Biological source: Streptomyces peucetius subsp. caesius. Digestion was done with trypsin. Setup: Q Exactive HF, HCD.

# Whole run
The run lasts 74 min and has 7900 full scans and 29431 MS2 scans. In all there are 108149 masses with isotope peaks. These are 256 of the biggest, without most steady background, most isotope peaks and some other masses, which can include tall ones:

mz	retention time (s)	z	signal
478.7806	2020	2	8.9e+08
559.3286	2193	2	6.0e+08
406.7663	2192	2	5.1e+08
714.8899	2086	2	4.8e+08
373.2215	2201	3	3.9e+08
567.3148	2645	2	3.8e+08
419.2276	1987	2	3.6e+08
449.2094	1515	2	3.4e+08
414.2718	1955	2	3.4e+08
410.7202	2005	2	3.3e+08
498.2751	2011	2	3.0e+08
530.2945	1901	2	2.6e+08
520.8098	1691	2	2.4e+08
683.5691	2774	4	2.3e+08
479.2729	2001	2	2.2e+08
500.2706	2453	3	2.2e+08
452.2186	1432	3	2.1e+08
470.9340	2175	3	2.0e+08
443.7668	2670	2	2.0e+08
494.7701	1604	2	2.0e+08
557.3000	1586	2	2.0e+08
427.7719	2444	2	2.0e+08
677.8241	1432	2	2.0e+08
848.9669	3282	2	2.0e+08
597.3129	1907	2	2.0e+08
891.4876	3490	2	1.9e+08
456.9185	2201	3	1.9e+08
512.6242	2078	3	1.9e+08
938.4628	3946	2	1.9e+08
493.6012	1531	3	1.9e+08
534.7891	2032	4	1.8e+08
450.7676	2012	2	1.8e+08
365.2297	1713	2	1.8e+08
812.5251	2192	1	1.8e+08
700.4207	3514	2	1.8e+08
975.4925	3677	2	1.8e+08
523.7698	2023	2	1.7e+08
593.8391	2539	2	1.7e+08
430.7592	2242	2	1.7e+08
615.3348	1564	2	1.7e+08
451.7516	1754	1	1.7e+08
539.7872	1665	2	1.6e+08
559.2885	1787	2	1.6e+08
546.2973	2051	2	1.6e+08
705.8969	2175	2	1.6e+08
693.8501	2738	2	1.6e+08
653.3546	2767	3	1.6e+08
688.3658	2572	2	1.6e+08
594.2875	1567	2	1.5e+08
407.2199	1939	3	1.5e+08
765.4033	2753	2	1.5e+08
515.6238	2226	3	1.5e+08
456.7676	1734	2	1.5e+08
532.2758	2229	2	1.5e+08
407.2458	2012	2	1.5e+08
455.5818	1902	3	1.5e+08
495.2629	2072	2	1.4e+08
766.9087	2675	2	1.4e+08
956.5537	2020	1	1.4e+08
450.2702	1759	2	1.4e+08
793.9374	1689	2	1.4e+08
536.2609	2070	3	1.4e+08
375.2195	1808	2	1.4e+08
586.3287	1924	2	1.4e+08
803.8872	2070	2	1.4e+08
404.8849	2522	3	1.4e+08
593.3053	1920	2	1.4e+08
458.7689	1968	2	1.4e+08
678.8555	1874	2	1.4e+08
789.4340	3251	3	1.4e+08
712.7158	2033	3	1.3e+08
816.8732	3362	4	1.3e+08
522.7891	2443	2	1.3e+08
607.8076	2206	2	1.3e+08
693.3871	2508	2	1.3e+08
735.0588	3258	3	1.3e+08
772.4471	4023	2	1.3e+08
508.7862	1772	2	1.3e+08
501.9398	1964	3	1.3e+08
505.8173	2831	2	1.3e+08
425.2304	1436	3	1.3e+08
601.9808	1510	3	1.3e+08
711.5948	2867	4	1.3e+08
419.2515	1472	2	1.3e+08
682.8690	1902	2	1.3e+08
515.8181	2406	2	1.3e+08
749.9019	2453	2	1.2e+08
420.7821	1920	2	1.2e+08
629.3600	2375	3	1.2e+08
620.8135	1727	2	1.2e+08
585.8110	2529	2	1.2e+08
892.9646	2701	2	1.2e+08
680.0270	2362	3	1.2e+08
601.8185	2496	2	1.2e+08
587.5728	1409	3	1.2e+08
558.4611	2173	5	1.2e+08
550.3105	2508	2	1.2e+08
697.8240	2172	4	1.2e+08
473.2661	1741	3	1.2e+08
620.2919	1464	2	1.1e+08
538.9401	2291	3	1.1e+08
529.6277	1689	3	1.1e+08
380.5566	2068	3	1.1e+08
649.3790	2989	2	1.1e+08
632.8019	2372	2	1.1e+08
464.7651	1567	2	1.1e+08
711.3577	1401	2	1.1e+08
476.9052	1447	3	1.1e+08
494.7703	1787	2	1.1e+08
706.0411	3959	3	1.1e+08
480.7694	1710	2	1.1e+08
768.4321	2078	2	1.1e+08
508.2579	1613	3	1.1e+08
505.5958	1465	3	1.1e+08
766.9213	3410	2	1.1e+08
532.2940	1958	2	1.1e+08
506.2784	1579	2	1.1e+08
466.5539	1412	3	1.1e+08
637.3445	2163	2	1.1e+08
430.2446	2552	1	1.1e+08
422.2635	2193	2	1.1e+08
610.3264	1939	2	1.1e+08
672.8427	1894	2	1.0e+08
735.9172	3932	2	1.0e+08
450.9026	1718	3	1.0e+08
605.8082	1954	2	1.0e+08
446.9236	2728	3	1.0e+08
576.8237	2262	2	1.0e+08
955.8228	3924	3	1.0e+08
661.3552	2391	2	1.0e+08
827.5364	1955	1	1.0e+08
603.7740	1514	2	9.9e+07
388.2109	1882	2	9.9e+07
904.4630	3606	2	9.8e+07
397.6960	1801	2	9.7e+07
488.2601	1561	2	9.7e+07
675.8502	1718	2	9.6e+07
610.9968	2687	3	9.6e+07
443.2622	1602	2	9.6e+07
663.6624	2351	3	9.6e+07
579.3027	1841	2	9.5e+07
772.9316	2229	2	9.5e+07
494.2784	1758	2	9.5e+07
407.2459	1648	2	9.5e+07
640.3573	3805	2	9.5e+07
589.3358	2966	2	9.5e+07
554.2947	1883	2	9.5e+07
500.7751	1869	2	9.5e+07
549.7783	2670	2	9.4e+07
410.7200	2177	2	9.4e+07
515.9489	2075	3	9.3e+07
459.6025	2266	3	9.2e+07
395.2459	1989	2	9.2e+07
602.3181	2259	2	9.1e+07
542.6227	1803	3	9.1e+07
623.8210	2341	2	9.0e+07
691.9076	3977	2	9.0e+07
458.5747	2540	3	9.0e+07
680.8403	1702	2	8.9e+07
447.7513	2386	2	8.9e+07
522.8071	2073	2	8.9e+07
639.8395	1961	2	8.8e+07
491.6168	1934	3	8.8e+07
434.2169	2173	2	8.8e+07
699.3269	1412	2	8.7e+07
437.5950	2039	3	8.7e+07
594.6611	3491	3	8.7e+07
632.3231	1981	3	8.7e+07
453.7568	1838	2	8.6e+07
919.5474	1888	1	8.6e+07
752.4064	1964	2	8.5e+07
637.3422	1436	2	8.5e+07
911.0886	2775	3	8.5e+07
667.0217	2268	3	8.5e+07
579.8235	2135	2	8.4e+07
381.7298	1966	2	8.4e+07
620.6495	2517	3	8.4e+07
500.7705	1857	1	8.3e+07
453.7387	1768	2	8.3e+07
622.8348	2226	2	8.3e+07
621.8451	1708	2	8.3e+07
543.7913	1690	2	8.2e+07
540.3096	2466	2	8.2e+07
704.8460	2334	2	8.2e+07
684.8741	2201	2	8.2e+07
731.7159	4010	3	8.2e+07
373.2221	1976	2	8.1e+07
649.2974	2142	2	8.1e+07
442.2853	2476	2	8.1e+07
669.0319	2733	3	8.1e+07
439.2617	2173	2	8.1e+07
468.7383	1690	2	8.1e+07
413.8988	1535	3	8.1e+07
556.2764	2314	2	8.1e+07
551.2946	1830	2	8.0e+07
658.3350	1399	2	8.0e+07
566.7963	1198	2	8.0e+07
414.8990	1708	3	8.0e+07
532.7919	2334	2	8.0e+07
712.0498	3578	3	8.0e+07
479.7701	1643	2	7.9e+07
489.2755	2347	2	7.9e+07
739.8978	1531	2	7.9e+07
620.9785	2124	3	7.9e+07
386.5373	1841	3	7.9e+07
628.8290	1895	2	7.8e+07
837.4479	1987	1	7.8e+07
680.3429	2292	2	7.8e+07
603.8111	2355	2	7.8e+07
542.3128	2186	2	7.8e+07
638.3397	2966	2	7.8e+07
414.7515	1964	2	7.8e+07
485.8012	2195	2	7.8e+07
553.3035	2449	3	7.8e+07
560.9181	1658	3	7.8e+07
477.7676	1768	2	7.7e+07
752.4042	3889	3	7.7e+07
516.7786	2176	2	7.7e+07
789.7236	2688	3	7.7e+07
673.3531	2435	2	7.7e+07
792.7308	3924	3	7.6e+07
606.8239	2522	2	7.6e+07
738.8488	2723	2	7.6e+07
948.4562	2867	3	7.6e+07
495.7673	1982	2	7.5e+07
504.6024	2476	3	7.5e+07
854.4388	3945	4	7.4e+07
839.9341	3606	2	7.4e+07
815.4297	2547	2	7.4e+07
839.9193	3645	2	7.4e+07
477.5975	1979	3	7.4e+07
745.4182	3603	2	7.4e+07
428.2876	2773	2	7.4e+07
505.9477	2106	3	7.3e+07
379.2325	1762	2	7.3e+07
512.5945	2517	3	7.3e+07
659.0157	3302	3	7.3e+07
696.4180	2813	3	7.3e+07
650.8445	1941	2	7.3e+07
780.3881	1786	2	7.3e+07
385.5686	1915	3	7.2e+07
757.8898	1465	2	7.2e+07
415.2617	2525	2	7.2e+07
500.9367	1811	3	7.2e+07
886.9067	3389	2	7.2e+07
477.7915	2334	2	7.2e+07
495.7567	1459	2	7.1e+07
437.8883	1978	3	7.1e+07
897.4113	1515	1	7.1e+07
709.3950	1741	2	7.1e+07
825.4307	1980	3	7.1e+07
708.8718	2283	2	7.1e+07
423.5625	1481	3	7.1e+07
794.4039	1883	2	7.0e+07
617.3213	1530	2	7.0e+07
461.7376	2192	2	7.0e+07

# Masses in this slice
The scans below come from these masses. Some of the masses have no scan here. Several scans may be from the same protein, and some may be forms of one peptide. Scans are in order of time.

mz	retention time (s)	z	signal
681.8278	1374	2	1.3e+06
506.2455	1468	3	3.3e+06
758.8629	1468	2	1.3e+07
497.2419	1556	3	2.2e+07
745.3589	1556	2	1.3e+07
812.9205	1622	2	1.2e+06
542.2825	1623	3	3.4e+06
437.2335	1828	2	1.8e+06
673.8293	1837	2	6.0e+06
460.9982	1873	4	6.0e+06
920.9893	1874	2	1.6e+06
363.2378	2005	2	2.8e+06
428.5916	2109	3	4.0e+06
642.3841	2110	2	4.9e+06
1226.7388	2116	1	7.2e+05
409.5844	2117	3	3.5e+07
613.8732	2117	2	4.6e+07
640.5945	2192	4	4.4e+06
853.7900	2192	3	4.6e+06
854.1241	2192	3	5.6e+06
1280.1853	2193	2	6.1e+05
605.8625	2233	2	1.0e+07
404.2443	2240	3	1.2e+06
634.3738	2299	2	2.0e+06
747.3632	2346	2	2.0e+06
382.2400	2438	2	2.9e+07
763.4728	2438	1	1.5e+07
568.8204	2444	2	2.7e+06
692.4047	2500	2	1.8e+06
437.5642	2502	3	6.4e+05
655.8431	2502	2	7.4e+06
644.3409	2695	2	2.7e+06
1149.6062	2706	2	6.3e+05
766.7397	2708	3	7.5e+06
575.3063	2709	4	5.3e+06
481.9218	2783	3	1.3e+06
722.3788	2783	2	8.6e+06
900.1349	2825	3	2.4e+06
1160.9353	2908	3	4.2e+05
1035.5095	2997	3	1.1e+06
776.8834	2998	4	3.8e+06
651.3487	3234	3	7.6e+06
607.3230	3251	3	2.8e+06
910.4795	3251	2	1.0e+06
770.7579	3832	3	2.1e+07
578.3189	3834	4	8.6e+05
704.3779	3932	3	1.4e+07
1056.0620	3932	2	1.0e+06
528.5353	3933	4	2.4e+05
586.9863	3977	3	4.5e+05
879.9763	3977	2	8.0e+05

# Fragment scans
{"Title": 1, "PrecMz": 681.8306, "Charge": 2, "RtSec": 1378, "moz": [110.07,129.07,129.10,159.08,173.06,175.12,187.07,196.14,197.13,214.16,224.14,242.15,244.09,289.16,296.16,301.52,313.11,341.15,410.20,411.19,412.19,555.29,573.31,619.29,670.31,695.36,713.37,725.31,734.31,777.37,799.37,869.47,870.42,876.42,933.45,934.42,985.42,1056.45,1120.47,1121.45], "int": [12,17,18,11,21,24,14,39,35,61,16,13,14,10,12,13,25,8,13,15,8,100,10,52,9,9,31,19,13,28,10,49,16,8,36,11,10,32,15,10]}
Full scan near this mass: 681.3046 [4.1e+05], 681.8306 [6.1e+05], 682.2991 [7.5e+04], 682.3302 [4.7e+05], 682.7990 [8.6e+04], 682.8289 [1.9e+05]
Peak assignments:
m/z 173.06: b2
m/z 175.12: y1
m/z 244.09: b3
m/z 289.16: y2
m/z 313.11: b4-H2O
m/z 412.19: b5-H2O
m/z 573.31: y5
m/z 713.37: y7-CH4SO
m/z 777.37: y7
m/z 933.45: y9
Leading candidate: DGASVGVGM(ox)GQVNR
Posterior probability: 90%

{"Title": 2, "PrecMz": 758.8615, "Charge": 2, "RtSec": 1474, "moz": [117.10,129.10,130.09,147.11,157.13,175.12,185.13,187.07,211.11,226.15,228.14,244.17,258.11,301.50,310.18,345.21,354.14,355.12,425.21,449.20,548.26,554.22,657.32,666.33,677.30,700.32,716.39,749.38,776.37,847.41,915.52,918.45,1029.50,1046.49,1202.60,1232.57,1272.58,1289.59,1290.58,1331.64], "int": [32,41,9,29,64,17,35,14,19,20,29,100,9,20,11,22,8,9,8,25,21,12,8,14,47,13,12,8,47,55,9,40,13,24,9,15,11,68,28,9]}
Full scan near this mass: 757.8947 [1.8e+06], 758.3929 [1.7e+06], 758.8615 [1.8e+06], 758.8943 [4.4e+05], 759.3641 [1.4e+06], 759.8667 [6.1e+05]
Peak assignments:
m/z 175.12: y1
m/z 187.07: int GE
m/z 211.11: b2-NH3
m/z 228.14: b2
m/z 258.11: int EQ
m/z 449.20: y3
m/z 548.26: y4
m/z 677.30: y5
m/z 700.32: y13-H2O++
m/z 776.37: y6
m/z 847.41: y7
m/z 918.45: y8
m/z 1046.49: y9
m/z 1232.57: y11
m/z 1272.58: y12-NH3
m/z 1289.59: y12
Leading candidate: VQGGEQAAVEVC(cam)NR
Posterior probability: 99%

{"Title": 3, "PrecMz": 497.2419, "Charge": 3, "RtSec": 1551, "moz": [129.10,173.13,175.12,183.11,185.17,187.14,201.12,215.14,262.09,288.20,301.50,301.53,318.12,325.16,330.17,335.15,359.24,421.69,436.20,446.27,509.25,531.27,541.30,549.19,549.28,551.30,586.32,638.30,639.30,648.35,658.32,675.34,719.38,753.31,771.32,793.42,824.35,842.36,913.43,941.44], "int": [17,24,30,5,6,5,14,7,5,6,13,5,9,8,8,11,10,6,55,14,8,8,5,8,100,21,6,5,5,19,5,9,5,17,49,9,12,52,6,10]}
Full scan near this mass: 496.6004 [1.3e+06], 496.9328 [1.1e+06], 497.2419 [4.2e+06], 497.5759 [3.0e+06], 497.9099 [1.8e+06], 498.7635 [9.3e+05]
Peak assignments:
m/z 175.12: y1
m/z 187.14: int LT-CO
m/z 215.14: int LT
m/z 262.09: int TC(cam)
m/z 318.12: y2-NH3
m/z 325.16: b3-H2O
m/z 335.15: y2
m/z 421.69: b8++
m/z 436.20: y3
m/z 509.25: b5-H2O
m/z 531.27: y4-H2O
m/z 549.28: y4
m/z 638.30: b6-H2O
m/z 648.35: y5
m/z 719.38: y6
m/z 753.31: b7-H2O
m/z 771.32: b7
m/z 824.35: b8-H2O
m/z 842.36: b8
m/z 913.43: a9
m/z 941.44: b9
Leading candidate: EGRPSEDAVLTC(cam)R
Posterior probability: 99%

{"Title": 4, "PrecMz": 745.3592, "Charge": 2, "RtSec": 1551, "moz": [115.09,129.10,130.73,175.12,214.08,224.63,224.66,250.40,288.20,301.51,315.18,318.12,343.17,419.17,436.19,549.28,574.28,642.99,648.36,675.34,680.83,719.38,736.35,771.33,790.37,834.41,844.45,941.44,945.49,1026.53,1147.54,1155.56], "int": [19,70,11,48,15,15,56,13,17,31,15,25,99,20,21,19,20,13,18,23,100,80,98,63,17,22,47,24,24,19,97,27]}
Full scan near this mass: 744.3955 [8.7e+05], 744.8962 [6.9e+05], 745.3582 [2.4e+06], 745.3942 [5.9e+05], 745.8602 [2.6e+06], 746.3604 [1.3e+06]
The same neutral mass as scan 3, at another charge and at about the same time. The peaks in common include scan 3's b7, b9, y1, y3, y4, y5 and y6.
Peak assignments:
m/z 175.12: y1
m/z 315.18: a3
m/z 318.12: y2-NH3
m/z 343.17: b3
m/z 419.17: y3-NH3
m/z 436.19: y3
m/z 549.28: y4
m/z 574.28: y10++
m/z 648.36: y5
m/z 680.83: y12++
m/z 719.38: y6
m/z 736.35: p-H2O++
m/z 771.33: b7
m/z 834.41: y7
m/z 941.44: b9
m/z 1147.54: y10
m/z 1155.56: b11
Leading candidate: EGRPSEDAVLTC(cam)R
Posterior probability: 99%

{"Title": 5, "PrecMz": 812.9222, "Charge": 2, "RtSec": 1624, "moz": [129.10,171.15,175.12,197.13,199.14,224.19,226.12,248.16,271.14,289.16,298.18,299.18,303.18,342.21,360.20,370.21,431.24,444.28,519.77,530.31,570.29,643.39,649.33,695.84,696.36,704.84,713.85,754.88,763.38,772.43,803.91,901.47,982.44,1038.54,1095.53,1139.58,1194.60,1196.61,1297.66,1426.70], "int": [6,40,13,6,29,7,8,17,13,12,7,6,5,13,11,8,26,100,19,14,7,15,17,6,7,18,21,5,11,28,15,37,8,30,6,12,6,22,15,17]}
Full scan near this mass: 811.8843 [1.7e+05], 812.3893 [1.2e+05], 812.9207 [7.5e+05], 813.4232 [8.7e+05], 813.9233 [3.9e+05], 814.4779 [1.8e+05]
Peak assignments:
m/z 171.15: a2
m/z 175.12: y1
m/z 199.14: b2
m/z 289.16: y3
m/z 360.20: y4
m/z 431.24: y5
m/z 519.77: y10++
m/z 530.31: y6
m/z 570.29: y11++
m/z 643.39: y7
m/z 649.33: y13++
m/z 704.84: y14-H2O++
m/z 713.85: y14++
m/z 754.88: y15-NH3++
m/z 763.38: y15++
m/z 772.43: y8
m/z 803.91: p-H2O++
m/z 901.47: y9
m/z 982.44: b9
m/z 1038.54: y10
m/z 1095.53: b10
m/z 1139.58: y11
m/z 1194.60: b11
m/z 1196.61: y12
m/z 1297.66: y13
m/z 1426.70: y14
Leading candidate: VVETGTHEELVAAGGR
Posterior probability: 99%

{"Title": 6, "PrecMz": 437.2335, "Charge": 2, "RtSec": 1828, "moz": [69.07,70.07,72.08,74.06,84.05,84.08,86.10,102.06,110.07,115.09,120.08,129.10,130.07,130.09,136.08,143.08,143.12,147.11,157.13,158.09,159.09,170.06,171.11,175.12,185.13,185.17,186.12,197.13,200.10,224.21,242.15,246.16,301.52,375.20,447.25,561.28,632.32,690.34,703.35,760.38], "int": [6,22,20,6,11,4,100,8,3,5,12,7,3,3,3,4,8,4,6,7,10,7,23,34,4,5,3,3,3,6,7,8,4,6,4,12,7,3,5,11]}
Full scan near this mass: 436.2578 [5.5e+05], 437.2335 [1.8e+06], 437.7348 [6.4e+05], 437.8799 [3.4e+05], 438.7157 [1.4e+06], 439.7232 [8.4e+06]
Peak assignments:
m/z 84.05: imm. E-H2O
m/z 86.10: imm. L/I
m/z 102.06: imm. E
m/z 115.09: int AA-CO
m/z 143.08: int AA
m/z 143.12: a2
m/z 158.09: y1-NH3
m/z 159.09: imm. W
m/z 171.11: b2
m/z 175.12: y1
m/z 200.10: int GAA
m/z 242.15: b3
m/z 246.16: y2
m/z 375.20: y3
m/z 561.28: y4
m/z 632.32: y5
m/z 703.35: y6
m/z 760.38: y7
Leading candidate: IGAAWEAR
Posterior probability: 99%

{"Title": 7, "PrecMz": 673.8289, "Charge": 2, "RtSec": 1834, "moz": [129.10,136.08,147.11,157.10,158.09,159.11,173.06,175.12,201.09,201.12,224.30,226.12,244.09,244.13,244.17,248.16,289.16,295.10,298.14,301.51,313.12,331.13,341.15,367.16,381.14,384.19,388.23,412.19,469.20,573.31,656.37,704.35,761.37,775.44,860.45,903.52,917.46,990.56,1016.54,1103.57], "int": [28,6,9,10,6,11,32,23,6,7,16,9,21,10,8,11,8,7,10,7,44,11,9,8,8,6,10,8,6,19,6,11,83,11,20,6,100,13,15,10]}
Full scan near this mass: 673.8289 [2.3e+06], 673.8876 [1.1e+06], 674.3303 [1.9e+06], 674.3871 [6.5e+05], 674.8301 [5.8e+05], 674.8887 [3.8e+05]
Against scan 1, this peptide measures about 16.00 Da lighter. The peaks in common include scan 1's b2, b3, y1, y2 and y5. Shifted by that mass: that scan's y7 to 761.37, y9 to 917.46.
Peak assignments:
m/z 158.09: y1-NH3
m/z 173.06: b2
m/z 175.12: y1
m/z 244.09: b3
m/z 289.16: y2
m/z 313.12: b4-H2O
m/z 331.13: b4
m/z 388.23: y3
m/z 412.19: b5-H2O
m/z 469.20: b6-H2O
m/z 573.31: y5
m/z 704.35: y6
m/z 761.37: y7
m/z 860.45: y8
m/z 917.46: y9
m/z 1016.54: y10
m/z 1103.57: y11
Leading candidate: DGASVGVGMGQVNR
Posterior probability: 99%
Apparently also in the isolation window: GVSLSKGGNVSLTK, 2+, precursor 673.89. Ions: y1 147.11, b2 157.10, b3 244.13, y2 248.16, y8 775.44, y9 903.52, y10 990.56

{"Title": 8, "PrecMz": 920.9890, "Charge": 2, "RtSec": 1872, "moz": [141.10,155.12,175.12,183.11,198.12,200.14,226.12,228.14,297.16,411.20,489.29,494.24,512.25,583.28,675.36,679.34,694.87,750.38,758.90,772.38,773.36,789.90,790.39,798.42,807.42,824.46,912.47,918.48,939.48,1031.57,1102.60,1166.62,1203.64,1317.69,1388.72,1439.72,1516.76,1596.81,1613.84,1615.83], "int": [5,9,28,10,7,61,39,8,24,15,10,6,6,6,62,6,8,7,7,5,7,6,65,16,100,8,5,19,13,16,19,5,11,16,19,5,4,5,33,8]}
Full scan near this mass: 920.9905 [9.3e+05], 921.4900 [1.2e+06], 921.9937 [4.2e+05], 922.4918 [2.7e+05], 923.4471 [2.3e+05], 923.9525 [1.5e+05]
Peak assignments:
m/z 175.12: y1
m/z 198.12: int PQ-CO
m/z 200.14: a2
m/z 226.12: int PQ
m/z 228.14: b2
m/z 297.16: int PQA
m/z 411.20: int PQAN
m/z 489.29: y3
m/z 512.25: int PQANT
m/z 583.28: int PQANTA
m/z 675.36: y5
m/z 694.87: y12++
m/z 750.38: y13-NH3++
m/z 758.90: y13++
m/z 772.38: y6-H2O
m/z 773.36: y6-NH3
m/z 790.39: y6
m/z 798.42: y14-H2O++
m/z 807.42: y14++
m/z 912.47: p-NH3++
m/z 918.48: y7
m/z 1031.57: y8
m/z 1102.60: y9
m/z 1166.62: b11
m/z 1203.64: y10
m/z 1317.69: y11
m/z 1388.72: y12
m/z 1596.81: y14-NH3
m/z 1613.84: y14
Leading candidate: NIPQANTALKN(deam)GEWKR
Posterior probability: 99%

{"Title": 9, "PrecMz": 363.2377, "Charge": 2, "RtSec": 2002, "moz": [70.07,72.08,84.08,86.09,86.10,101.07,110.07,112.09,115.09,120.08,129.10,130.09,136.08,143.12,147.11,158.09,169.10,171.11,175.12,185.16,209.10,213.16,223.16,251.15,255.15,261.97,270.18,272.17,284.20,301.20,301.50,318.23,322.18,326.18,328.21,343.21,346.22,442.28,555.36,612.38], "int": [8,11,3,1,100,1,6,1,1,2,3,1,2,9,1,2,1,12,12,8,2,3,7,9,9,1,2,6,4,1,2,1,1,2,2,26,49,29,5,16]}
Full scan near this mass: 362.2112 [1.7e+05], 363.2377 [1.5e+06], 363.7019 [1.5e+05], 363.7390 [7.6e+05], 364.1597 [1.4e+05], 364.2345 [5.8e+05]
Peak assignments:
m/z 70.07: imm. P
m/z 72.08: imm. V
m/z 86.10: imm. L/I
m/z 112.09: imm. R-NH3
m/z 143.12: a2
m/z 158.09: y1-NH3
m/z 169.10: int AP
m/z 171.11: b2
m/z 175.12: y1
m/z 185.16: int LV-CO
m/z 213.16: int LV
m/z 255.15: y2-NH3
m/z 270.18: int GLV
m/z 272.17: y2
m/z 284.20: b3
m/z 326.18: y3-NH3
m/z 343.21: y3
m/z 442.28: y4
m/z 555.36: y5
m/z 612.38: y6
Leading candidate: LGLVAPR
Posterior probability: 99%

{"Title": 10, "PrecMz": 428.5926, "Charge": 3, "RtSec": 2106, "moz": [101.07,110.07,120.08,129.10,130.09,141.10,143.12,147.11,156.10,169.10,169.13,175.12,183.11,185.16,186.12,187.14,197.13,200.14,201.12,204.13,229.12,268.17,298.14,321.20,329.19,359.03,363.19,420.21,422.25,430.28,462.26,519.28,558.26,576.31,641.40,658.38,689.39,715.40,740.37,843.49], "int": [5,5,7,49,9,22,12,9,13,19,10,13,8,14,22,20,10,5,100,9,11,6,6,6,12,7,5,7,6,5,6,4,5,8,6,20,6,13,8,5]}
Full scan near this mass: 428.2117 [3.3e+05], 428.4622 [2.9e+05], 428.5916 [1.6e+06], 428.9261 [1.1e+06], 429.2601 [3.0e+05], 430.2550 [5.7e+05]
Peak assignments:
m/z 129.10: y1-H2O
m/z 130.09: y1-NH3
m/z 147.11: y1
m/z 201.12: a2
m/z 229.12: b2
m/z 363.19: y3
m/z 422.25: y7++
m/z 462.26: y4
m/z 658.38: y6
m/z 843.49: y7
Leading candidate: DILVK(cam)PVVSEK
Posterior probability: 55%
Not ruled out: DILVKPVVSE(cam)K (20%); other (25%)
Same sequence; the site is what is uncertain.

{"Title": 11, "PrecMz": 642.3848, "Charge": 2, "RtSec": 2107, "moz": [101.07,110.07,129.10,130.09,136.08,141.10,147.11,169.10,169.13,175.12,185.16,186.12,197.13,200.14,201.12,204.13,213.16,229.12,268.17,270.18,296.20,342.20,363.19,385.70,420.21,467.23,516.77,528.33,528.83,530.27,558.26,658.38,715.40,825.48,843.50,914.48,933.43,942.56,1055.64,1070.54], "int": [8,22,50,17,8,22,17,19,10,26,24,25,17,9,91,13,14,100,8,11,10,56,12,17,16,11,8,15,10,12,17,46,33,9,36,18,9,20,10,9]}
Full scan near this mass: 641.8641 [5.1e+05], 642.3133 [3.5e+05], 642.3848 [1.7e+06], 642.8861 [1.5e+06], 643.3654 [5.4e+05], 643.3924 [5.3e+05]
Peak assignments:
m/z 129.10: y1-H2O
m/z 130.09: y1-NH3
m/z 147.11: y1
m/z 169.13: int PV-CO
m/z 185.16: int LV-CO
m/z 197.13: int PV
m/z 201.12: a2
m/z 213.16: int LV
m/z 229.12: b2
m/z 296.20: int PVV
m/z 342.20: b3
m/z 363.19: y3
m/z 528.33: y9++
m/z 658.38: y6
m/z 825.48: y7-H2O
m/z 843.50: y7
m/z 942.56: y8
m/z 1055.64: y9
Leading candidate: DILVK(cam)PVVSEK
Posterior probability: 65%
Not ruled out: DILVKPVVSE(cam)K (5%); other (30%)
Same sequence; the site is what is uncertain.

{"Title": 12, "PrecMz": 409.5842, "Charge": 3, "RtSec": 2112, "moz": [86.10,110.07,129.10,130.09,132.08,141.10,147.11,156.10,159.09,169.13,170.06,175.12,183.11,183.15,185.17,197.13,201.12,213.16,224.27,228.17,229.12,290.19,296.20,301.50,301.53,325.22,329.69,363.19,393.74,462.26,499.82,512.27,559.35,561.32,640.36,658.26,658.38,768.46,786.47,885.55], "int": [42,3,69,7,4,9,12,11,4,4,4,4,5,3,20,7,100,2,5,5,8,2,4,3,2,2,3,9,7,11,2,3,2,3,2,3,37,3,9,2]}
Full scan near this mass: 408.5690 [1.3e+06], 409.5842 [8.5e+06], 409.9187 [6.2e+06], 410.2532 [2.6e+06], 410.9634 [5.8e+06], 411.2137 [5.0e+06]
Peak assignments:
m/z 86.10: imm. L/I
m/z 129.10: y1-H2O
m/z 130.09: y1-NH3
m/z 147.11: y1
m/z 169.13: int PV-CO
m/z 185.17: int LV-CO
m/z 197.13: int PV
m/z 201.12: a2
m/z 213.16: int LV
m/z 228.17: int VK
m/z 229.12: b2
m/z 296.20: int PVV
m/z 325.22: int VKP
m/z 329.69: y6++
m/z 363.19: y3
m/z 393.74: y7++
m/z 462.26: y4
m/z 499.82: y9++
m/z 561.32: y5
m/z 640.36: y6-H2O
m/z 658.38: y6
m/z 768.46: y7-H2O
m/z 786.47: y7
m/z 885.55: y8
Leading candidate: DILVKPVVSEK
Posterior probability: 99%

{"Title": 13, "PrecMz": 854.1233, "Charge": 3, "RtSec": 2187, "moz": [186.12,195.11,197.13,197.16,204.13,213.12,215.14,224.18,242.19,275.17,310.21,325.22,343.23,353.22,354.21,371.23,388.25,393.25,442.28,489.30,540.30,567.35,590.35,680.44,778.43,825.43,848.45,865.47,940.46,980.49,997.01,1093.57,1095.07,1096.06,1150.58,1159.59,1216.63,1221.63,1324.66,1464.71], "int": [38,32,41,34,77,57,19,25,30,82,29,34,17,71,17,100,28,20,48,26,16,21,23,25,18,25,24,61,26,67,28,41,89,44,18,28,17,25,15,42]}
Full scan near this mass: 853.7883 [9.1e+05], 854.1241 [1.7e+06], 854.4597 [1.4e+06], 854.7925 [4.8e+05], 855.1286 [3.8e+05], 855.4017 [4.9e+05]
Peak assignments:
m/z 186.12: y2-H2O
m/z 197.13: int PV
m/z 204.13: y2
m/z 215.14: int LT
m/z 224.18: b2-H2O
m/z 242.19: b2
m/z 275.17: y3
m/z 310.21: int PVL
m/z 343.23: a3
m/z 353.22: b3-H2O
m/z 354.21: b3-NH3
m/z 371.23: b3
m/z 388.25: y4
m/z 489.30: y5
m/z 567.35: b5
m/z 590.35: y6
m/z 680.44: b6
m/z 778.43: y8
m/z 825.43: y17++
m/z 865.47: y9
m/z 940.46: y19++
m/z 980.49: y10
m/z 997.01: y20++
m/z 1093.57: y11
m/z 1095.07: y22++
m/z 1150.58: y23-H2O++
m/z 1159.59: y23++
m/z 1221.63: y12
m/z 1464.71: y15
Leading candidate: KIEPVLTEGKGGEQLDSSTTTLAGK picked at isotope +1
Posterior probability: 99%

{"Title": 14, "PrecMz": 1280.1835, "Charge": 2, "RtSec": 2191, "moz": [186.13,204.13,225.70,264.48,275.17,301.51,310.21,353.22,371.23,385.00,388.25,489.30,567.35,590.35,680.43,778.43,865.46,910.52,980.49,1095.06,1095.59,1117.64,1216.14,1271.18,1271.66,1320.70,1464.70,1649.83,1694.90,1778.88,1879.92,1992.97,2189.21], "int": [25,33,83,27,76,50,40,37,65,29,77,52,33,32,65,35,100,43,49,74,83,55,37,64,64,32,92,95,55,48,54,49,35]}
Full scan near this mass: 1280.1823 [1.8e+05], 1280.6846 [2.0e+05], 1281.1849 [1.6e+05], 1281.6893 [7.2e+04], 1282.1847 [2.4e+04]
Peak assignments:
m/z 204.13: y2
m/z 275.17: y3
m/z 353.22: b3-H2O
m/z 371.23: b3
m/z 388.25: y4
m/z 489.30: y5
m/z 567.35: b5
m/z 590.35: y6
m/z 680.43: b6
m/z 778.43: y8
m/z 865.46: y9
m/z 910.52: b8
m/z 980.49: y10
m/z 1095.06: y22++
m/z 1216.14: y24++
m/z 1271.18: p-H2O++
m/z 1271.66: p-NH3++
m/z 1320.70: b13-H2O
m/z 1464.70: y15
m/z 1649.83: y17
m/z 1694.90: b16
m/z 1778.88: y18
m/z 1879.92: y19
m/z 1992.97: y20
Leading candidate: KIEPVLTEGKGGEQLDSSTTTLAGK
Posterior probability: 99%

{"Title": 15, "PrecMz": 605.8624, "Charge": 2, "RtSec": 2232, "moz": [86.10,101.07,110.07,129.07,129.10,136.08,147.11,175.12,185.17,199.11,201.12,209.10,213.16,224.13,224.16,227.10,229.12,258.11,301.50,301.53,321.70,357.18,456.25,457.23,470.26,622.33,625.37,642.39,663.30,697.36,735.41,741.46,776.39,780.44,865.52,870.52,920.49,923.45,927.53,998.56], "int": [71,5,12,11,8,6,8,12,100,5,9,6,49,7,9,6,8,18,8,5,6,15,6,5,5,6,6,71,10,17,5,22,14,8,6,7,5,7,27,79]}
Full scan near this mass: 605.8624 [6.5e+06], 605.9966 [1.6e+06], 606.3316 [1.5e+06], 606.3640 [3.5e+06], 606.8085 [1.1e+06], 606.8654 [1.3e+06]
Peak assignments:
m/z 86.10: imm. L/I
m/z 101.07: int AG-CO
m/z 129.07: int AG
m/z 175.12: y1
m/z 185.17: a2
m/z 201.12: int TV
m/z 213.16: b2
m/z 229.12: int EV
m/z 258.11: int AGE
m/z 321.70: y6++
m/z 357.18: int VAGE
m/z 470.26: b5
m/z 625.37: y6-NH3
m/z 642.39: y6
m/z 741.46: y7
m/z 870.52: y8
m/z 927.53: y9
m/z 998.56: y10
Leading candidate: IVAGEVPATVVR
Posterior probability: 99%

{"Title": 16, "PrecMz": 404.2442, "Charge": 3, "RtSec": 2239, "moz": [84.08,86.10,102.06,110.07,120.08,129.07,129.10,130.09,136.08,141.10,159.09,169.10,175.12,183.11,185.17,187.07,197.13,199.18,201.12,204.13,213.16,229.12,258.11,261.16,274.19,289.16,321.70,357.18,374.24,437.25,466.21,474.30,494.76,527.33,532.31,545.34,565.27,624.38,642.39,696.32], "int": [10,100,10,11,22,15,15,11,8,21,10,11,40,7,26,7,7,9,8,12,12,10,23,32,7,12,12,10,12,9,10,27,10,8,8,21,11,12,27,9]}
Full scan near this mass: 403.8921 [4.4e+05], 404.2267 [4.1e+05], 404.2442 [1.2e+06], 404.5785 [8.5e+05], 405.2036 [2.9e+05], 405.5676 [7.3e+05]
Same neutral mass as scan 15, at another charge and at about the same time. Shared peaks include that scan's b2, y1, y6 and y6++.
Peak assignments:
m/z 86.10: imm. L/I
m/z 102.06: imm. E
m/z 129.07: int AG
m/z 141.10: int PA-CO
m/z 169.10: int PA
m/z 175.12: y1
m/z 183.11: int TV-H2O
m/z 185.17: a2
m/z 187.07: int GE
m/z 197.13: int VP
m/z 201.12: int TV
m/z 213.16: b2
m/z 229.12: int EV
m/z 258.11: int AGE
m/z 274.19: y2
m/z 321.70: y6++
m/z 357.18: int VAGE
m/z 474.30: y4
m/z 527.33: y5-H2O
m/z 545.34: y5
m/z 624.38: y6-H2O
m/z 642.39: y6
Leading candidate: IVAGEVPATVVR
Posterior probability: 99%

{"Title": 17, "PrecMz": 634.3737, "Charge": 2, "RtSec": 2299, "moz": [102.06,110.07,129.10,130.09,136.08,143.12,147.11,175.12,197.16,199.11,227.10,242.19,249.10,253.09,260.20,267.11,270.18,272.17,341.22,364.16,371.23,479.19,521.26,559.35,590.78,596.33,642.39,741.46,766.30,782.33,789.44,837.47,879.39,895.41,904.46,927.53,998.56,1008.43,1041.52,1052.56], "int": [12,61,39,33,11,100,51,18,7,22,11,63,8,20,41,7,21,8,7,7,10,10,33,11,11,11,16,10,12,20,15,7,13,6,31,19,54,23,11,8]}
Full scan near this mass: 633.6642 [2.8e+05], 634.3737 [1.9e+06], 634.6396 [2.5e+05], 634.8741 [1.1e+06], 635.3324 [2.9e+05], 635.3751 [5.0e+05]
Peak assignments:
m/z 102.06: imm. E
m/z 143.12: a1
m/z 175.12: y1
m/z 242.19: a2
m/z 270.18: b2
m/z 341.22: b3
m/z 371.23: int ATVV
m/z 642.39: y6
m/z 741.46: y7
m/z 927.53: y9
m/z 998.56: y10
Leading candidate: (cam)-IVAGEVPATVVR
Posterior probability: 35%
Not ruled out: other (65%)

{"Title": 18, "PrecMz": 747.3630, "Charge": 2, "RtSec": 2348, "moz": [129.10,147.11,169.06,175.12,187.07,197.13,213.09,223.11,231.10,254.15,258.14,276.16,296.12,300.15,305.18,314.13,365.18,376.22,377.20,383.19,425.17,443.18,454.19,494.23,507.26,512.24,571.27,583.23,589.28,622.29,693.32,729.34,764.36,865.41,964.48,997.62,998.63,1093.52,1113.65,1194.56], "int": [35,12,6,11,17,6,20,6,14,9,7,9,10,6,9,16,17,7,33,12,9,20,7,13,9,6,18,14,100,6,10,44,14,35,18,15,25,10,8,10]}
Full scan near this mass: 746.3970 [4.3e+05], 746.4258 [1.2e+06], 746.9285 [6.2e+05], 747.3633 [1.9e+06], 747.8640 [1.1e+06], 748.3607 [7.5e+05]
Peak assignments:
m/z 129.10: y1-H2O
m/z 147.11: y1
m/z 169.06: b2-H2O
m/z 187.07: b2
m/z 213.09: int TE-H2O
m/z 231.10: int TE
m/z 300.15: b3
m/z 305.18: y3
m/z 376.22: y4
m/z 383.19: b4-H2O
m/z 507.26: y5
m/z 512.24: b5-H2O
m/z 622.29: y6
m/z 693.32: y7
m/z 764.36: y8
m/z 865.41: y9
m/z 964.48: y10
m/z 1093.52: y11
m/z 1194.56: y12
Leading candidate: EGLTEVTAADMASAK
Posterior probability: 99%

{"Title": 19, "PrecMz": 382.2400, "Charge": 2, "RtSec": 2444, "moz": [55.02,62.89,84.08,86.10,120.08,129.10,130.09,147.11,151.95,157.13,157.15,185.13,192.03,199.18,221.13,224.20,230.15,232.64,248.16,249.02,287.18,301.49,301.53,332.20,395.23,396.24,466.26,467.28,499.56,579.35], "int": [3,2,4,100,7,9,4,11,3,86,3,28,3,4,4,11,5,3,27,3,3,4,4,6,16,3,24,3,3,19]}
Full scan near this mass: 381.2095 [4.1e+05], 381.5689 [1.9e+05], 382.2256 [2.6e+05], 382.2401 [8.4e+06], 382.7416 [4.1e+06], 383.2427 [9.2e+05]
Peak assignments:
m/z 84.08: imm. K-NH3
m/z 86.10: imm. L/I
m/z 120.08: imm. F
m/z 129.10: y1-H2O
m/z 130.09: y1-NH3
m/z 147.11: y1
m/z 157.13: a2
m/z 185.13: b2
m/z 230.15: y2-H2O
m/z 248.16: y2
m/z 332.20: int IAF
m/z 395.23: y3
m/z 466.26: y4
m/z 579.35: y5
Leading candidate: ALIAFTK
Posterior probability: 99%

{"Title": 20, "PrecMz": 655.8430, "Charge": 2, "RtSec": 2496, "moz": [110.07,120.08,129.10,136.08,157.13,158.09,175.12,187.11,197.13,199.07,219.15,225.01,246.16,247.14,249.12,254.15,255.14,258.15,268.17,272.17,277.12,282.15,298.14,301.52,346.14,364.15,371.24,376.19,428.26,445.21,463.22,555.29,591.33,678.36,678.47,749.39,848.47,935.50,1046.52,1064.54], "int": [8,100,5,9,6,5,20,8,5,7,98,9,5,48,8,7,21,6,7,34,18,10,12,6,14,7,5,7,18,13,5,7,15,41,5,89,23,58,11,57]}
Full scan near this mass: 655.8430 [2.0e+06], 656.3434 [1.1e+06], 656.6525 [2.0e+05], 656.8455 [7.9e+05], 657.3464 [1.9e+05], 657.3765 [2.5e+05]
Peak assignments:
m/z 120.08: imm. F
m/z 136.08: imm. Y
m/z 158.09: y1-NH3
m/z 175.12: y1
m/z 187.11: int SV
m/z 197.13: int VP
m/z 219.15: a2
m/z 247.14: b2
m/z 249.12: int FE-CO
m/z 254.15: int GVP
m/z 255.14: y2-NH3
m/z 258.15: int SVA
m/z 272.17: y2
m/z 277.12: int FE
m/z 346.14: int FES-H2O
m/z 364.15: int FES
m/z 371.24: y3
m/z 376.19: b3
m/z 428.26: y4
m/z 445.21: b4-H2O
m/z 463.22: b4
m/z 591.33: y5
m/z 678.36: y6
m/z 749.39: y7
m/z 848.47: y8
m/z 935.50: y9
m/z 1046.52: y10-H2O
m/z 1064.54: y10
Leading candidate: VFESVASYGVPR
Posterior probability: 99%

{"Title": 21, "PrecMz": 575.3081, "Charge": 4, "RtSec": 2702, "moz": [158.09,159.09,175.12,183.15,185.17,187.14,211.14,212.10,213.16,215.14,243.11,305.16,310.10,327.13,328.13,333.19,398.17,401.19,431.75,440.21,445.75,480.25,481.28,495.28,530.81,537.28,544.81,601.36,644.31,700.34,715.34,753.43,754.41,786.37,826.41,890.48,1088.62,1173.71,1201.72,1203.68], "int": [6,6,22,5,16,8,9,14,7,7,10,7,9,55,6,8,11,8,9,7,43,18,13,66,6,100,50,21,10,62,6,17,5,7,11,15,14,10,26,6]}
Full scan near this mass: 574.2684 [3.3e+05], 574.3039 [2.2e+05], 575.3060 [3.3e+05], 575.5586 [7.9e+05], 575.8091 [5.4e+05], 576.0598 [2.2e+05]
Peak assignments:
m/z 158.09: y1-NH3
m/z 175.12: y1
m/z 183.15: int IP-CO
m/z 185.17: int VI-CO
m/z 187.14: a2
m/z 211.14: int IP
m/z 212.10: int PN
m/z 213.16: int VI
m/z 215.14: b2
m/z 305.16: y2-NH3
m/z 327.13: int PND
m/z 398.17: int PNDA
m/z 440.21: int IPND
m/z 445.75: b8++
m/z 480.25: y4
m/z 495.28: b9++
m/z 537.28: y5
m/z 544.81: b10++
m/z 601.36: b11++
m/z 700.34: y6
m/z 753.43: b7
m/z 890.48: b8
m/z 1088.62: b10
m/z 1173.71: a11
m/z 1201.72: b11
Leading candidate: TLLRPGDHVVIPNDAYGGTFR
Posterior probability: 99%

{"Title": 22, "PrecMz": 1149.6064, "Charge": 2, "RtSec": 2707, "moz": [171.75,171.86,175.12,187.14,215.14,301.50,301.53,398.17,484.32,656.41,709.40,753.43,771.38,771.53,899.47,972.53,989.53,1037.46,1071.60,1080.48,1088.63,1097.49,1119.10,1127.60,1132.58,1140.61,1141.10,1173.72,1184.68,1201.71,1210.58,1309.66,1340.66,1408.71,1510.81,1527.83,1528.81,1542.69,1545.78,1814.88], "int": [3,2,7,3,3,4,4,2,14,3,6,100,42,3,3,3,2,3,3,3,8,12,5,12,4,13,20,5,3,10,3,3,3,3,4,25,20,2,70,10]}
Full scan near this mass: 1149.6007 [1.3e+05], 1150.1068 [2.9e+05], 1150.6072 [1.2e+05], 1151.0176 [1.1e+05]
The same neutral mass as scan 21, in a different charge state and at about the same time. The peaks in common include scan 21's b2, b7, b10, b11 and y1.
Peak assignments:
m/z 175.12: y1
m/z 187.14: a2
m/z 215.14: b2
m/z 398.17: int PNDA
m/z 484.32: b4
m/z 753.43: b7
m/z 771.38: y7
m/z 972.53: b9-NH3
m/z 1071.60: b10-NH3
m/z 1080.48: y10-NH3
m/z 1088.63: b10
m/z 1097.49: y10
m/z 1141.10: p-NH3++
m/z 1173.72: a11
m/z 1184.68: b11-NH3
m/z 1201.71: b11
m/z 1210.58: y11
m/z 1309.66: y12
m/z 1510.81: b14-NH3
m/z 1527.83: b14
m/z 1545.78: y14
m/z 1814.88: y17
Leading candidate: TLLRPGDHVVIPNDAYGGTFR
Posterior probability: 90%

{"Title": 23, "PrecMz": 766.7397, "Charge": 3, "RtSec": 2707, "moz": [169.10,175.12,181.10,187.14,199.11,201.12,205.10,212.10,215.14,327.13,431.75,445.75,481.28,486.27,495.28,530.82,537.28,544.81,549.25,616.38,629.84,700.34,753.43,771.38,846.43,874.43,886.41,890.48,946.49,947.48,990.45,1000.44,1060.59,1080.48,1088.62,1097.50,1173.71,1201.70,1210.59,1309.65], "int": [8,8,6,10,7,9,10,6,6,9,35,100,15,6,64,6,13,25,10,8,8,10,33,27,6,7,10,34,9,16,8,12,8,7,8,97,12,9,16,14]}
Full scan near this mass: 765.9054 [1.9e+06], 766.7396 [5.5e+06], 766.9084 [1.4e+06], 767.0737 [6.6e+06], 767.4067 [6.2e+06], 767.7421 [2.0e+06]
Same neutral mass as scan 22, in a different charge state and at about the same time. Shared peaks include scan 22's b7, b10, b11, y1, y7, y10, y11 and y12.
Peak assignments:
m/z 175.12: y1
m/z 187.14: a2
m/z 212.10: int PN
m/z 215.14: b2
m/z 327.13: int PND
m/z 445.75: b8++
m/z 486.27: b9-H2O++
m/z 495.28: b9++
m/z 537.28: y5
m/z 544.81: b10++
m/z 549.25: y10++
m/z 700.34: y6
m/z 753.43: b7
m/z 771.38: y7
m/z 886.41: y8
m/z 890.48: b8
m/z 1000.44: y9
m/z 1080.48: y10-NH3
m/z 1088.62: b10
m/z 1097.50: y10
m/z 1173.71: a11
m/z 1201.70: b11
m/z 1210.59: y11
m/z 1309.65: y12
Leading candidate: TLLRPGDHVVIPNDAYGGTFR
Posterior probability: 99%

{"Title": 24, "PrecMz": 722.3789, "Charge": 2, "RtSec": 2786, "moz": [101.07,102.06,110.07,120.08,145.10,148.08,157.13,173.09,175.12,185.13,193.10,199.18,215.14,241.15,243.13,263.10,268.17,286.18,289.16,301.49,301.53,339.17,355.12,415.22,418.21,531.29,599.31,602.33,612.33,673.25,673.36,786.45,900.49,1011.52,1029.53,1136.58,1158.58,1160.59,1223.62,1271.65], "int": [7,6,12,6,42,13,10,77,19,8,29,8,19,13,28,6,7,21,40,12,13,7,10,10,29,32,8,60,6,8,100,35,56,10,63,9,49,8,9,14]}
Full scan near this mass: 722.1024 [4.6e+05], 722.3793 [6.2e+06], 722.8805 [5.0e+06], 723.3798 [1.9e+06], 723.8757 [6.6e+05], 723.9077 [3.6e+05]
Peak assignments:
m/z 102.06: imm. E
m/z 145.10: a2
m/z 157.13: int AL-CO
m/z 173.09: b2
m/z 175.12: y1
m/z 185.13: int AL
m/z 215.14: int LE-CO
m/z 243.13: int LE
m/z 268.17: b3-H2O
m/z 286.18: b3
m/z 289.16: y3
m/z 415.22: b4
m/z 418.21: y4
m/z 531.29: y5
m/z 602.33: y6
m/z 673.36: y7
m/z 786.45: y8
m/z 900.49: y9
m/z 1011.52: y10-H2O
m/z 1029.53: y10
m/z 1158.58: y11
m/z 1271.65: y12
Leading candidate: TALEENLAAIEGGR
Posterior probability: 85%
Not ruled out: TALEENLAALEGGR (15%)
I/L variants: identical fragment masses.

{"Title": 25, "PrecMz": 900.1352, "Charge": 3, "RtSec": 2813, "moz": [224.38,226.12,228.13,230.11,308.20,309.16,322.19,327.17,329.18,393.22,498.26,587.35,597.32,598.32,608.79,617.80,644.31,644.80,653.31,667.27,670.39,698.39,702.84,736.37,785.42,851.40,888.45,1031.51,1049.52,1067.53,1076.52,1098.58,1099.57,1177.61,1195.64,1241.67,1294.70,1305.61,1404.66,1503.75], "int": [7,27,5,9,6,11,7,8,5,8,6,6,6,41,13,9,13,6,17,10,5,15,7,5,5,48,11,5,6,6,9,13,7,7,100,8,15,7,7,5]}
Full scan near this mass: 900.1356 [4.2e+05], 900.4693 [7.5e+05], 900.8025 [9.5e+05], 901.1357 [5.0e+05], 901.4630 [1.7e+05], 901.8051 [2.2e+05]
Peak assignments:
m/z 226.12: int PQ
m/z 228.13: int QV
m/z 230.11: int QT
m/z 308.20: int PPI
m/z 309.16: int PQT-H2O
m/z 322.19: b3
m/z 327.17: int PQT
m/z 393.22: b4
m/z 498.26: y4
m/z 597.32: y5
m/z 598.32: y10++
m/z 608.79: b13-H2O++
m/z 617.80: b13++
m/z 644.31: b14-H2O++
m/z 644.80: b14-NH3++
m/z 653.31: b14++
m/z 698.39: int PPIYQV
m/z 702.84: b15++
m/z 736.37: b8
m/z 851.40: b9
m/z 888.45: y7
m/z 1076.52: b11
m/z 1098.58: y9
m/z 1177.61: y10-H2O
m/z 1195.64: y10
m/z 1294.70: y11
m/z 1305.61: b14
m/z 1404.66: b15
m/z 1503.75: b16
Leading candidate: AIHAGNTADPQTGAVVPPIYQVSTYK
Posterior probability: 99%

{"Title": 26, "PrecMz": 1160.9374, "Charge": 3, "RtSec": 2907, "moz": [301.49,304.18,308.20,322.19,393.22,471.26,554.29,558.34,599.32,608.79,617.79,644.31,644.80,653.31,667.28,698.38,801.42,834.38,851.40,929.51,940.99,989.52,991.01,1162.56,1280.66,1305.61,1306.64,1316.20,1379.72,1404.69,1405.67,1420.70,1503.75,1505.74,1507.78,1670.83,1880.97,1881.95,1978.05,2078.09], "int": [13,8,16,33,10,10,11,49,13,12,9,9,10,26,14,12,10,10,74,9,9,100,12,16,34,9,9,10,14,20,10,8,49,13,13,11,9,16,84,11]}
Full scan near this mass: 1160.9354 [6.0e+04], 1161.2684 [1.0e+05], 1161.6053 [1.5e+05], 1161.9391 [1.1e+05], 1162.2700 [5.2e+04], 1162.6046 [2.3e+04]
Compared with scan 25, this peptide measures about 782.41 Da heavier. Shared peaks include that scan's b3, b4, b9, b13++, b14, b14++, b15 and b16. Shifted by that mass: scan 25's y4 to 1280.66 (y12 here), y5 to 1379.72 (y13 here), y7 to 1670.83 (y15 here), y9 to 1880.97 (y17 here), y10 to 1978.05 (y18 here).
Peak assignments:
m/z 304.18: b3-H2O
m/z 308.20: int PPI
m/z 322.19: b3
m/z 393.22: b4
m/z 471.26: int PPIY
m/z 554.29: int PQTGAV
m/z 558.34: y6
m/z 599.32: int PPIYQ
m/z 608.79: b13-H2O++
m/z 617.79: b13++
m/z 644.31: b14-H2O++
m/z 644.80: b14-NH3++
m/z 653.31: b14++
m/z 698.38: int PPIYQV
m/z 801.42: y8
m/z 834.38: b9-NH3
m/z 851.40: b9
m/z 929.51: y9
m/z 940.99: y17++
m/z 989.52: y18++
m/z 1280.66: y12
m/z 1305.61: b14
m/z 1379.72: y13
m/z 1404.69: b15
m/z 1503.75: b16
m/z 1507.78: y14
m/z 1670.83: y15
m/z 1880.97: y17
m/z 1978.05: y18
Leading candidate: AIHAGNTADPQTGAVVPPIYQVSTYKQDGVGGLR
Posterior probability: 90%

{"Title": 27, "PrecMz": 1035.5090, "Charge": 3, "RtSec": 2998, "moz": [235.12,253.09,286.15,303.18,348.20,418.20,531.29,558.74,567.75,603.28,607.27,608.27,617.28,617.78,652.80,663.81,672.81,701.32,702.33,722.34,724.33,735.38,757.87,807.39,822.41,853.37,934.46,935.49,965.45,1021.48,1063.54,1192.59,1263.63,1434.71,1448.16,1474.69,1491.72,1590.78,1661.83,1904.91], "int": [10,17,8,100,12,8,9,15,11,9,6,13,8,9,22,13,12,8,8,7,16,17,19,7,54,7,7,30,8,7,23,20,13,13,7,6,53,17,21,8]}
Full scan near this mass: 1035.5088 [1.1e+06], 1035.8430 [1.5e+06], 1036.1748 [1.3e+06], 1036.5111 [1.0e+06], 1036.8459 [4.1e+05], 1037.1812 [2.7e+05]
Peak assignments:
m/z 235.12: int PH
m/z 253.09: int HD
m/z 286.15: y2-NH3
m/z 303.18: y2
m/z 348.20: b3
m/z 418.20: y3
m/z 531.29: y4
m/z 663.81: b13-H2O++
m/z 672.81: b13++
m/z 722.34: b14++
m/z 735.38: y6
m/z 757.87: b15++
m/z 807.39: b16++
m/z 822.41: y7
m/z 934.46: b9
m/z 935.49: y8
m/z 1021.48: b21++
m/z 1063.54: y9
m/z 1192.59: y10
m/z 1263.63: y11
m/z 1434.71: y13
m/z 1474.69: y14-NH3
m/z 1491.72: y14
m/z 1590.78: y15
m/z 1661.83: y16
m/z 1904.91: y19
Leading candidate: LPHDGSIVDEHGSVAVGGNAEQISGFLDQR
Posterior probability: 99%

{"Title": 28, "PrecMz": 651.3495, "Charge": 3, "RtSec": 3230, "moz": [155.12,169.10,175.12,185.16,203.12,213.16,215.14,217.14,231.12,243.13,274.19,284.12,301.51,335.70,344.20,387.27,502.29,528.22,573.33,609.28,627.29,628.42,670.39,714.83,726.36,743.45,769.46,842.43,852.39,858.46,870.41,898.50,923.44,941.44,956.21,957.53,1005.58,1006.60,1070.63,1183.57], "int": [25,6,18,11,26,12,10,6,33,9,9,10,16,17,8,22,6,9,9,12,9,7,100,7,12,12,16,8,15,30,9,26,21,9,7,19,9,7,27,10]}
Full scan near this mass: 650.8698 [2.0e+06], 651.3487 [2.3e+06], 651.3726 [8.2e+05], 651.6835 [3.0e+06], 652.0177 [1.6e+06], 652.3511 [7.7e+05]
Peak assignments:
m/z 169.10: int PA
m/z 175.12: y1
m/z 185.16: int LV-CO
m/z 213.16: int LV
m/z 215.14: int LE-CO
m/z 243.13: int LE
m/z 274.19: y2
m/z 284.12: int PAD
m/z 335.70: y6++
m/z 387.27: y3
m/z 502.29: y4
m/z 528.22: b5
m/z 573.33: y5
m/z 609.28: b6-H2O
m/z 627.29: b6
m/z 670.39: y6
m/z 726.36: b7
m/z 769.46: y7
m/z 852.39: b9-H2O
m/z 870.41: b9
m/z 898.50: y8
m/z 923.44: b10-H2O
m/z 941.44: b10
m/z 1183.57: b12
Leading candidate: MTHASVVGSALEVPADLVR
Posterior probability: 99%

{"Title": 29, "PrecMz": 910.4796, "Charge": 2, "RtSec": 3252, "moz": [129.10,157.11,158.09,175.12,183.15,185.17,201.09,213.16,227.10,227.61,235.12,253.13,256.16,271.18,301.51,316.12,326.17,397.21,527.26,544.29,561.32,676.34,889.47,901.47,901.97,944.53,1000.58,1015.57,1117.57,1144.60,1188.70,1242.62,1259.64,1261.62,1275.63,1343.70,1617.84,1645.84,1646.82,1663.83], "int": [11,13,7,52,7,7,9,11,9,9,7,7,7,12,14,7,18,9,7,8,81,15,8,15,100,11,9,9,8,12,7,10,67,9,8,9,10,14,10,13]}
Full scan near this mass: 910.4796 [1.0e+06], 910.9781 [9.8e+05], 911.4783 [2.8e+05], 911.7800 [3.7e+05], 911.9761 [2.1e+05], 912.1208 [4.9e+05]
Peak assignments:
m/z 157.11: y1-H2O
m/z 158.09: y1-NH3
m/z 175.12: y1
m/z 201.09: int AE
m/z 256.16: int LAA
m/z 271.18: y2-NH3
m/z 544.29: y4-NH3
m/z 561.32: y4
m/z 676.34: y5
m/z 901.47: p-H2O++
m/z 901.97: p-NH3++
m/z 944.53: b10
m/z 1015.57: b11
m/z 1117.57: y10
m/z 1144.60: b12
m/z 1242.62: b13-NH3
m/z 1259.64: b13
m/z 1275.63: y12
m/z 1617.84: a16
m/z 1645.84: b16
m/z 1646.82: y16-NH3
m/z 1663.83: y16
Leading candidate: RGLAFASGLAAEDC(cam)LLR
Posterior probability: 99%

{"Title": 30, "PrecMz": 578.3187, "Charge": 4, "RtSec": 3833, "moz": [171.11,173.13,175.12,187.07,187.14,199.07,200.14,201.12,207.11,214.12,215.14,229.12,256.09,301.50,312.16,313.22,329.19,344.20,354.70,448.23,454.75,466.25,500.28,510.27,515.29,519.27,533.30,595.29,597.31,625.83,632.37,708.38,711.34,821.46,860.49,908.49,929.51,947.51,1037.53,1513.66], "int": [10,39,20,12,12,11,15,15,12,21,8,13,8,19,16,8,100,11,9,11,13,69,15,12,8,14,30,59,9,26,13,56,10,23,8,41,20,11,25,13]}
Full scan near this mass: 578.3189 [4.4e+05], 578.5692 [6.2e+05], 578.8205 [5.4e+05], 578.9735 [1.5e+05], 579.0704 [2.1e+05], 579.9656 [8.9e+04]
Peak assignments:
m/z 171.11: int LG
m/z 173.13: int SL-CO
m/z 175.12: y1
m/z 187.07: int GE
m/z 187.14: int TL-CO
m/z 200.14: b2
m/z 201.12: int SL
m/z 214.12: int GGV
m/z 215.14: int TL
m/z 229.12: int VE
m/z 313.22: b3
m/z 329.19: y3
m/z 354.70: y6++
m/z 454.75: y8++
m/z 466.25: y4
m/z 510.27: y9-H2O++
m/z 519.27: y9++
m/z 595.29: y5
m/z 625.83: y12++
m/z 708.38: y6
m/z 821.46: y7
m/z 860.49: b8
m/z 908.49: y8
m/z 929.51: b9-H2O
m/z 947.51: b9
m/z 1037.53: y9
Leading candidate: AKLFTLGESLGGVESLIEHPGR
Posterior probability: 99%

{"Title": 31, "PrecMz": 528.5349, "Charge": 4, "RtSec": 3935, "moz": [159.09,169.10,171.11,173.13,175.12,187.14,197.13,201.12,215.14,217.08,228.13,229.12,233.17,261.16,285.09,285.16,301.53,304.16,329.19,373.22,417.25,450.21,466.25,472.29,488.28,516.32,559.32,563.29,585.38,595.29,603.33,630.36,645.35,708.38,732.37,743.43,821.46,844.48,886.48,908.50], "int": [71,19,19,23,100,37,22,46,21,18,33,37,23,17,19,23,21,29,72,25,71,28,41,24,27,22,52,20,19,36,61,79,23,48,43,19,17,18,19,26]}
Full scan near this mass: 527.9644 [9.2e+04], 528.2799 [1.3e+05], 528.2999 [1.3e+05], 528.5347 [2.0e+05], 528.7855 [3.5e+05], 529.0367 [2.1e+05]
Against scan 30, this peptide measures about 199.14 Da lighter. Shared peaks include scan 30's y1, y3, y4, y5, y6, y7 and y8.
Peak assignments:
m/z 175.12: y1
m/z 233.17: a2
m/z 261.16: b2
m/z 329.19: y3
m/z 466.25: y4
m/z 595.29: y5
m/z 708.38: y6
m/z 821.46: y7
m/z 908.50: y8
Leading candidate: LFTLGESLGGVESLIEHPGR
Posterior probability: 90%
Apparently also in the isolation window: VQAVGPWTLAAALER, 3+, precursor 527.97. Ions: b2 228.13, y2 304.16, y3 417.25, y4 488.28, y5 559.32, y6 630.36

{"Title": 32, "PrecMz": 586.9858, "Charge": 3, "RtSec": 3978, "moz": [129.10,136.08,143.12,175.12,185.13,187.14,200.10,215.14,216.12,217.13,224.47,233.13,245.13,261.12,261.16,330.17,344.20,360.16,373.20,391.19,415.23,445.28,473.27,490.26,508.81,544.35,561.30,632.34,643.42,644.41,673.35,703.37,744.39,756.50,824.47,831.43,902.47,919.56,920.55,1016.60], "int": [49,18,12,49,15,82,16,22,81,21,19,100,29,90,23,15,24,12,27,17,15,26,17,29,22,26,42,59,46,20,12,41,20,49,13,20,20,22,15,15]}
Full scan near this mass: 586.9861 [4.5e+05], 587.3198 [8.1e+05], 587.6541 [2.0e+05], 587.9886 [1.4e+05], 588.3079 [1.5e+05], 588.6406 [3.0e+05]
Peak assignments:
m/z 175.12: y1
m/z 187.14: a2
m/z 215.14: b2
m/z 330.17: b3
m/z 344.20: int PFV
m/z 360.16: int DPF
m/z 391.19: y3
m/z 415.23: int PFVA
m/z 490.26: y4
m/z 561.30: y5
m/z 632.34: y6
m/z 673.35: b6
m/z 703.37: y7
m/z 744.39: b7
m/z 831.43: y8
m/z 902.47: y9
Leading candidate: TLDPFVALAQAAAVTDR
Posterior probability: 99%

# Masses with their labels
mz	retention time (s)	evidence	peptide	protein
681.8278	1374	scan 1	DGASVGVGM(ox)GQVNR	-
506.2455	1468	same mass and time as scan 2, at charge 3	VQGGEQAAVEVC(cam)NR	Cystathionine gamma-synthase (A0ABY6ID04)
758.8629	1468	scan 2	VQGGEQAAVEVC(cam)NR	Cystathionine gamma-synthase (A0ABY6ID04)
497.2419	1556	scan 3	EGRPSEDAVLTC(cam)R	-
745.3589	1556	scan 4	EGRPSEDAVLTC(cam)R	-
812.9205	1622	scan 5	VVETGTHEELVAAGGR	-
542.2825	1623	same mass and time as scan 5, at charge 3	VVETGTHEELVAAGGR	-
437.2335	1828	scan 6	IGAAWEAR	-
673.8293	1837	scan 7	DGASVGVGMGQVNR	-
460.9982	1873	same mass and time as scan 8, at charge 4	NIPQANTALKN(deam)GEWKR	-
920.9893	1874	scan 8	NIPQANTALKN(deam)GEWKR	-
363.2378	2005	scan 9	LGLVAPR	-
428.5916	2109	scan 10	DILVK(cam)PVVSEK (uncertain)	-
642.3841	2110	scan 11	DILVK(cam)PVVSEK (uncertain)	-
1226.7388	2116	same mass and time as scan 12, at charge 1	DILVKPVVSEK	-
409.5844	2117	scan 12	DILVKPVVSEK	-
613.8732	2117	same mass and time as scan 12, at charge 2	DILVKPVVSEK	-
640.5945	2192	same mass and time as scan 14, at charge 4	KIEPVLTEGKGGEQLDSSTTTLAGK	-
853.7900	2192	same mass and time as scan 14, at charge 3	KIEPVLTEGKGGEQLDSSTTTLAGK	-
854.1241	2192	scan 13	KIEPVLTEGKGGEQLDSSTTTLAGK picked at isotope +1	-
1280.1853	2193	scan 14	KIEPVLTEGKGGEQLDSSTTTLAGK	-
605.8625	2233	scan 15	IVAGEVPATVVR	Histidine triad nucleotide-binding protein (A0ABY6I5E8)
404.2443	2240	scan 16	IVAGEVPATVVR	Histidine triad nucleotide-binding protein (A0ABY6I5E8)
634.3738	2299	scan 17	(cam)-IVAGEVPATVVR (only a guess)	Histidine triad nucleotide-binding protein (A0ABY6I5E8), if the peptide is right
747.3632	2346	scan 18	EGLTEVTAADMASAK	-
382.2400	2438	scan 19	ALIAFTK	-
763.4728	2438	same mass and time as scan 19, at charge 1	ALIAFTK	-
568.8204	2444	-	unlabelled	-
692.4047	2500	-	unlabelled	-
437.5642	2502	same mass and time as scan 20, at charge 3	VFESVASYGVPR	-
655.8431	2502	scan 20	VFESVASYGVPR	-
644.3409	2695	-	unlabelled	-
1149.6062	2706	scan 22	TLLRPGDHVVIPNDAYGGTFR	Cystathionine gamma-synthase (A0ABY6ID04)
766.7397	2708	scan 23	TLLRPGDHVVIPNDAYGGTFR	Cystathionine gamma-synthase (A0ABY6ID04)
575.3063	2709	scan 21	TLLRPGDHVVIPNDAYGGTFR	Cystathionine gamma-synthase (A0ABY6ID04)
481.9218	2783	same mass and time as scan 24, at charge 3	TALEENLAAIEGGR	Cystathionine gamma-synthase (A0ABY6ID04)
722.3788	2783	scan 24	TALEENLAAIEGGR	Cystathionine gamma-synthase (A0ABY6ID04)
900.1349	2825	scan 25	AIHAGNTADPQTGAVVPPIYQVSTYK	Cystathionine gamma-synthase (A0ABY6ID04)
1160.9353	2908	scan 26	AIHAGNTADPQTGAVVPPIYQVSTYKQDGVGGLR	Cystathionine gamma-synthase (A0ABY6ID04)
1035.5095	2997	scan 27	LPHDGSIVDEHGSVAVGGNAEQISGFLDQR	-
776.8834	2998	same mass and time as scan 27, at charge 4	LPHDGSIVDEHGSVAVGGNAEQISGFLDQR	-
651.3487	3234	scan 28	MTHASVVGSALEVPADLVR	Cystathionine gamma-synthase (A0ABY6ID04)
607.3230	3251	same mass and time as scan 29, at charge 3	RGLAFASGLAAEDC(cam)LLR	Cystathionine gamma-synthase (A0ABY6ID04)
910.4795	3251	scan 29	RGLAFASGLAAEDC(cam)LLR	Cystathionine gamma-synthase (A0ABY6ID04)
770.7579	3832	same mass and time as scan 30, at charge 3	AKLFTLGESLGGVESLIEHPGR	Cystathionine gamma-synthase (A0ABY6ID04)
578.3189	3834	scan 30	AKLFTLGESLGGVESLIEHPGR	Cystathionine gamma-synthase (A0ABY6ID04)
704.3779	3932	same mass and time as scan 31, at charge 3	LFTLGESLGGVESLIEHPGR	Cystathionine gamma-synthase (A0ABY6ID04)
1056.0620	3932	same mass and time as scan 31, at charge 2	LFTLGESLGGVESLIEHPGR	Cystathionine gamma-synthase (A0ABY6ID04)
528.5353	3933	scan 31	LFTLGESLGGVESLIEHPGR	Cystathionine gamma-synthase (A0ABY6ID04)
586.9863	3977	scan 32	TLDPFVALAQAAAVTDR	-
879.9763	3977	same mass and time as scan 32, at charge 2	TLDPFVALAQAAAVTDR	-

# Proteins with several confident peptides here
- Scans 2, 21, 22, 23, 24, 25, 26, 28, 29, 30 and 31: 9 peptides of Cystathionine gamma-synthase (OGH68_23175, A0ABY6ID04). These scans cover residues 14-47, 61-112 and 310-364 of its 384 residues.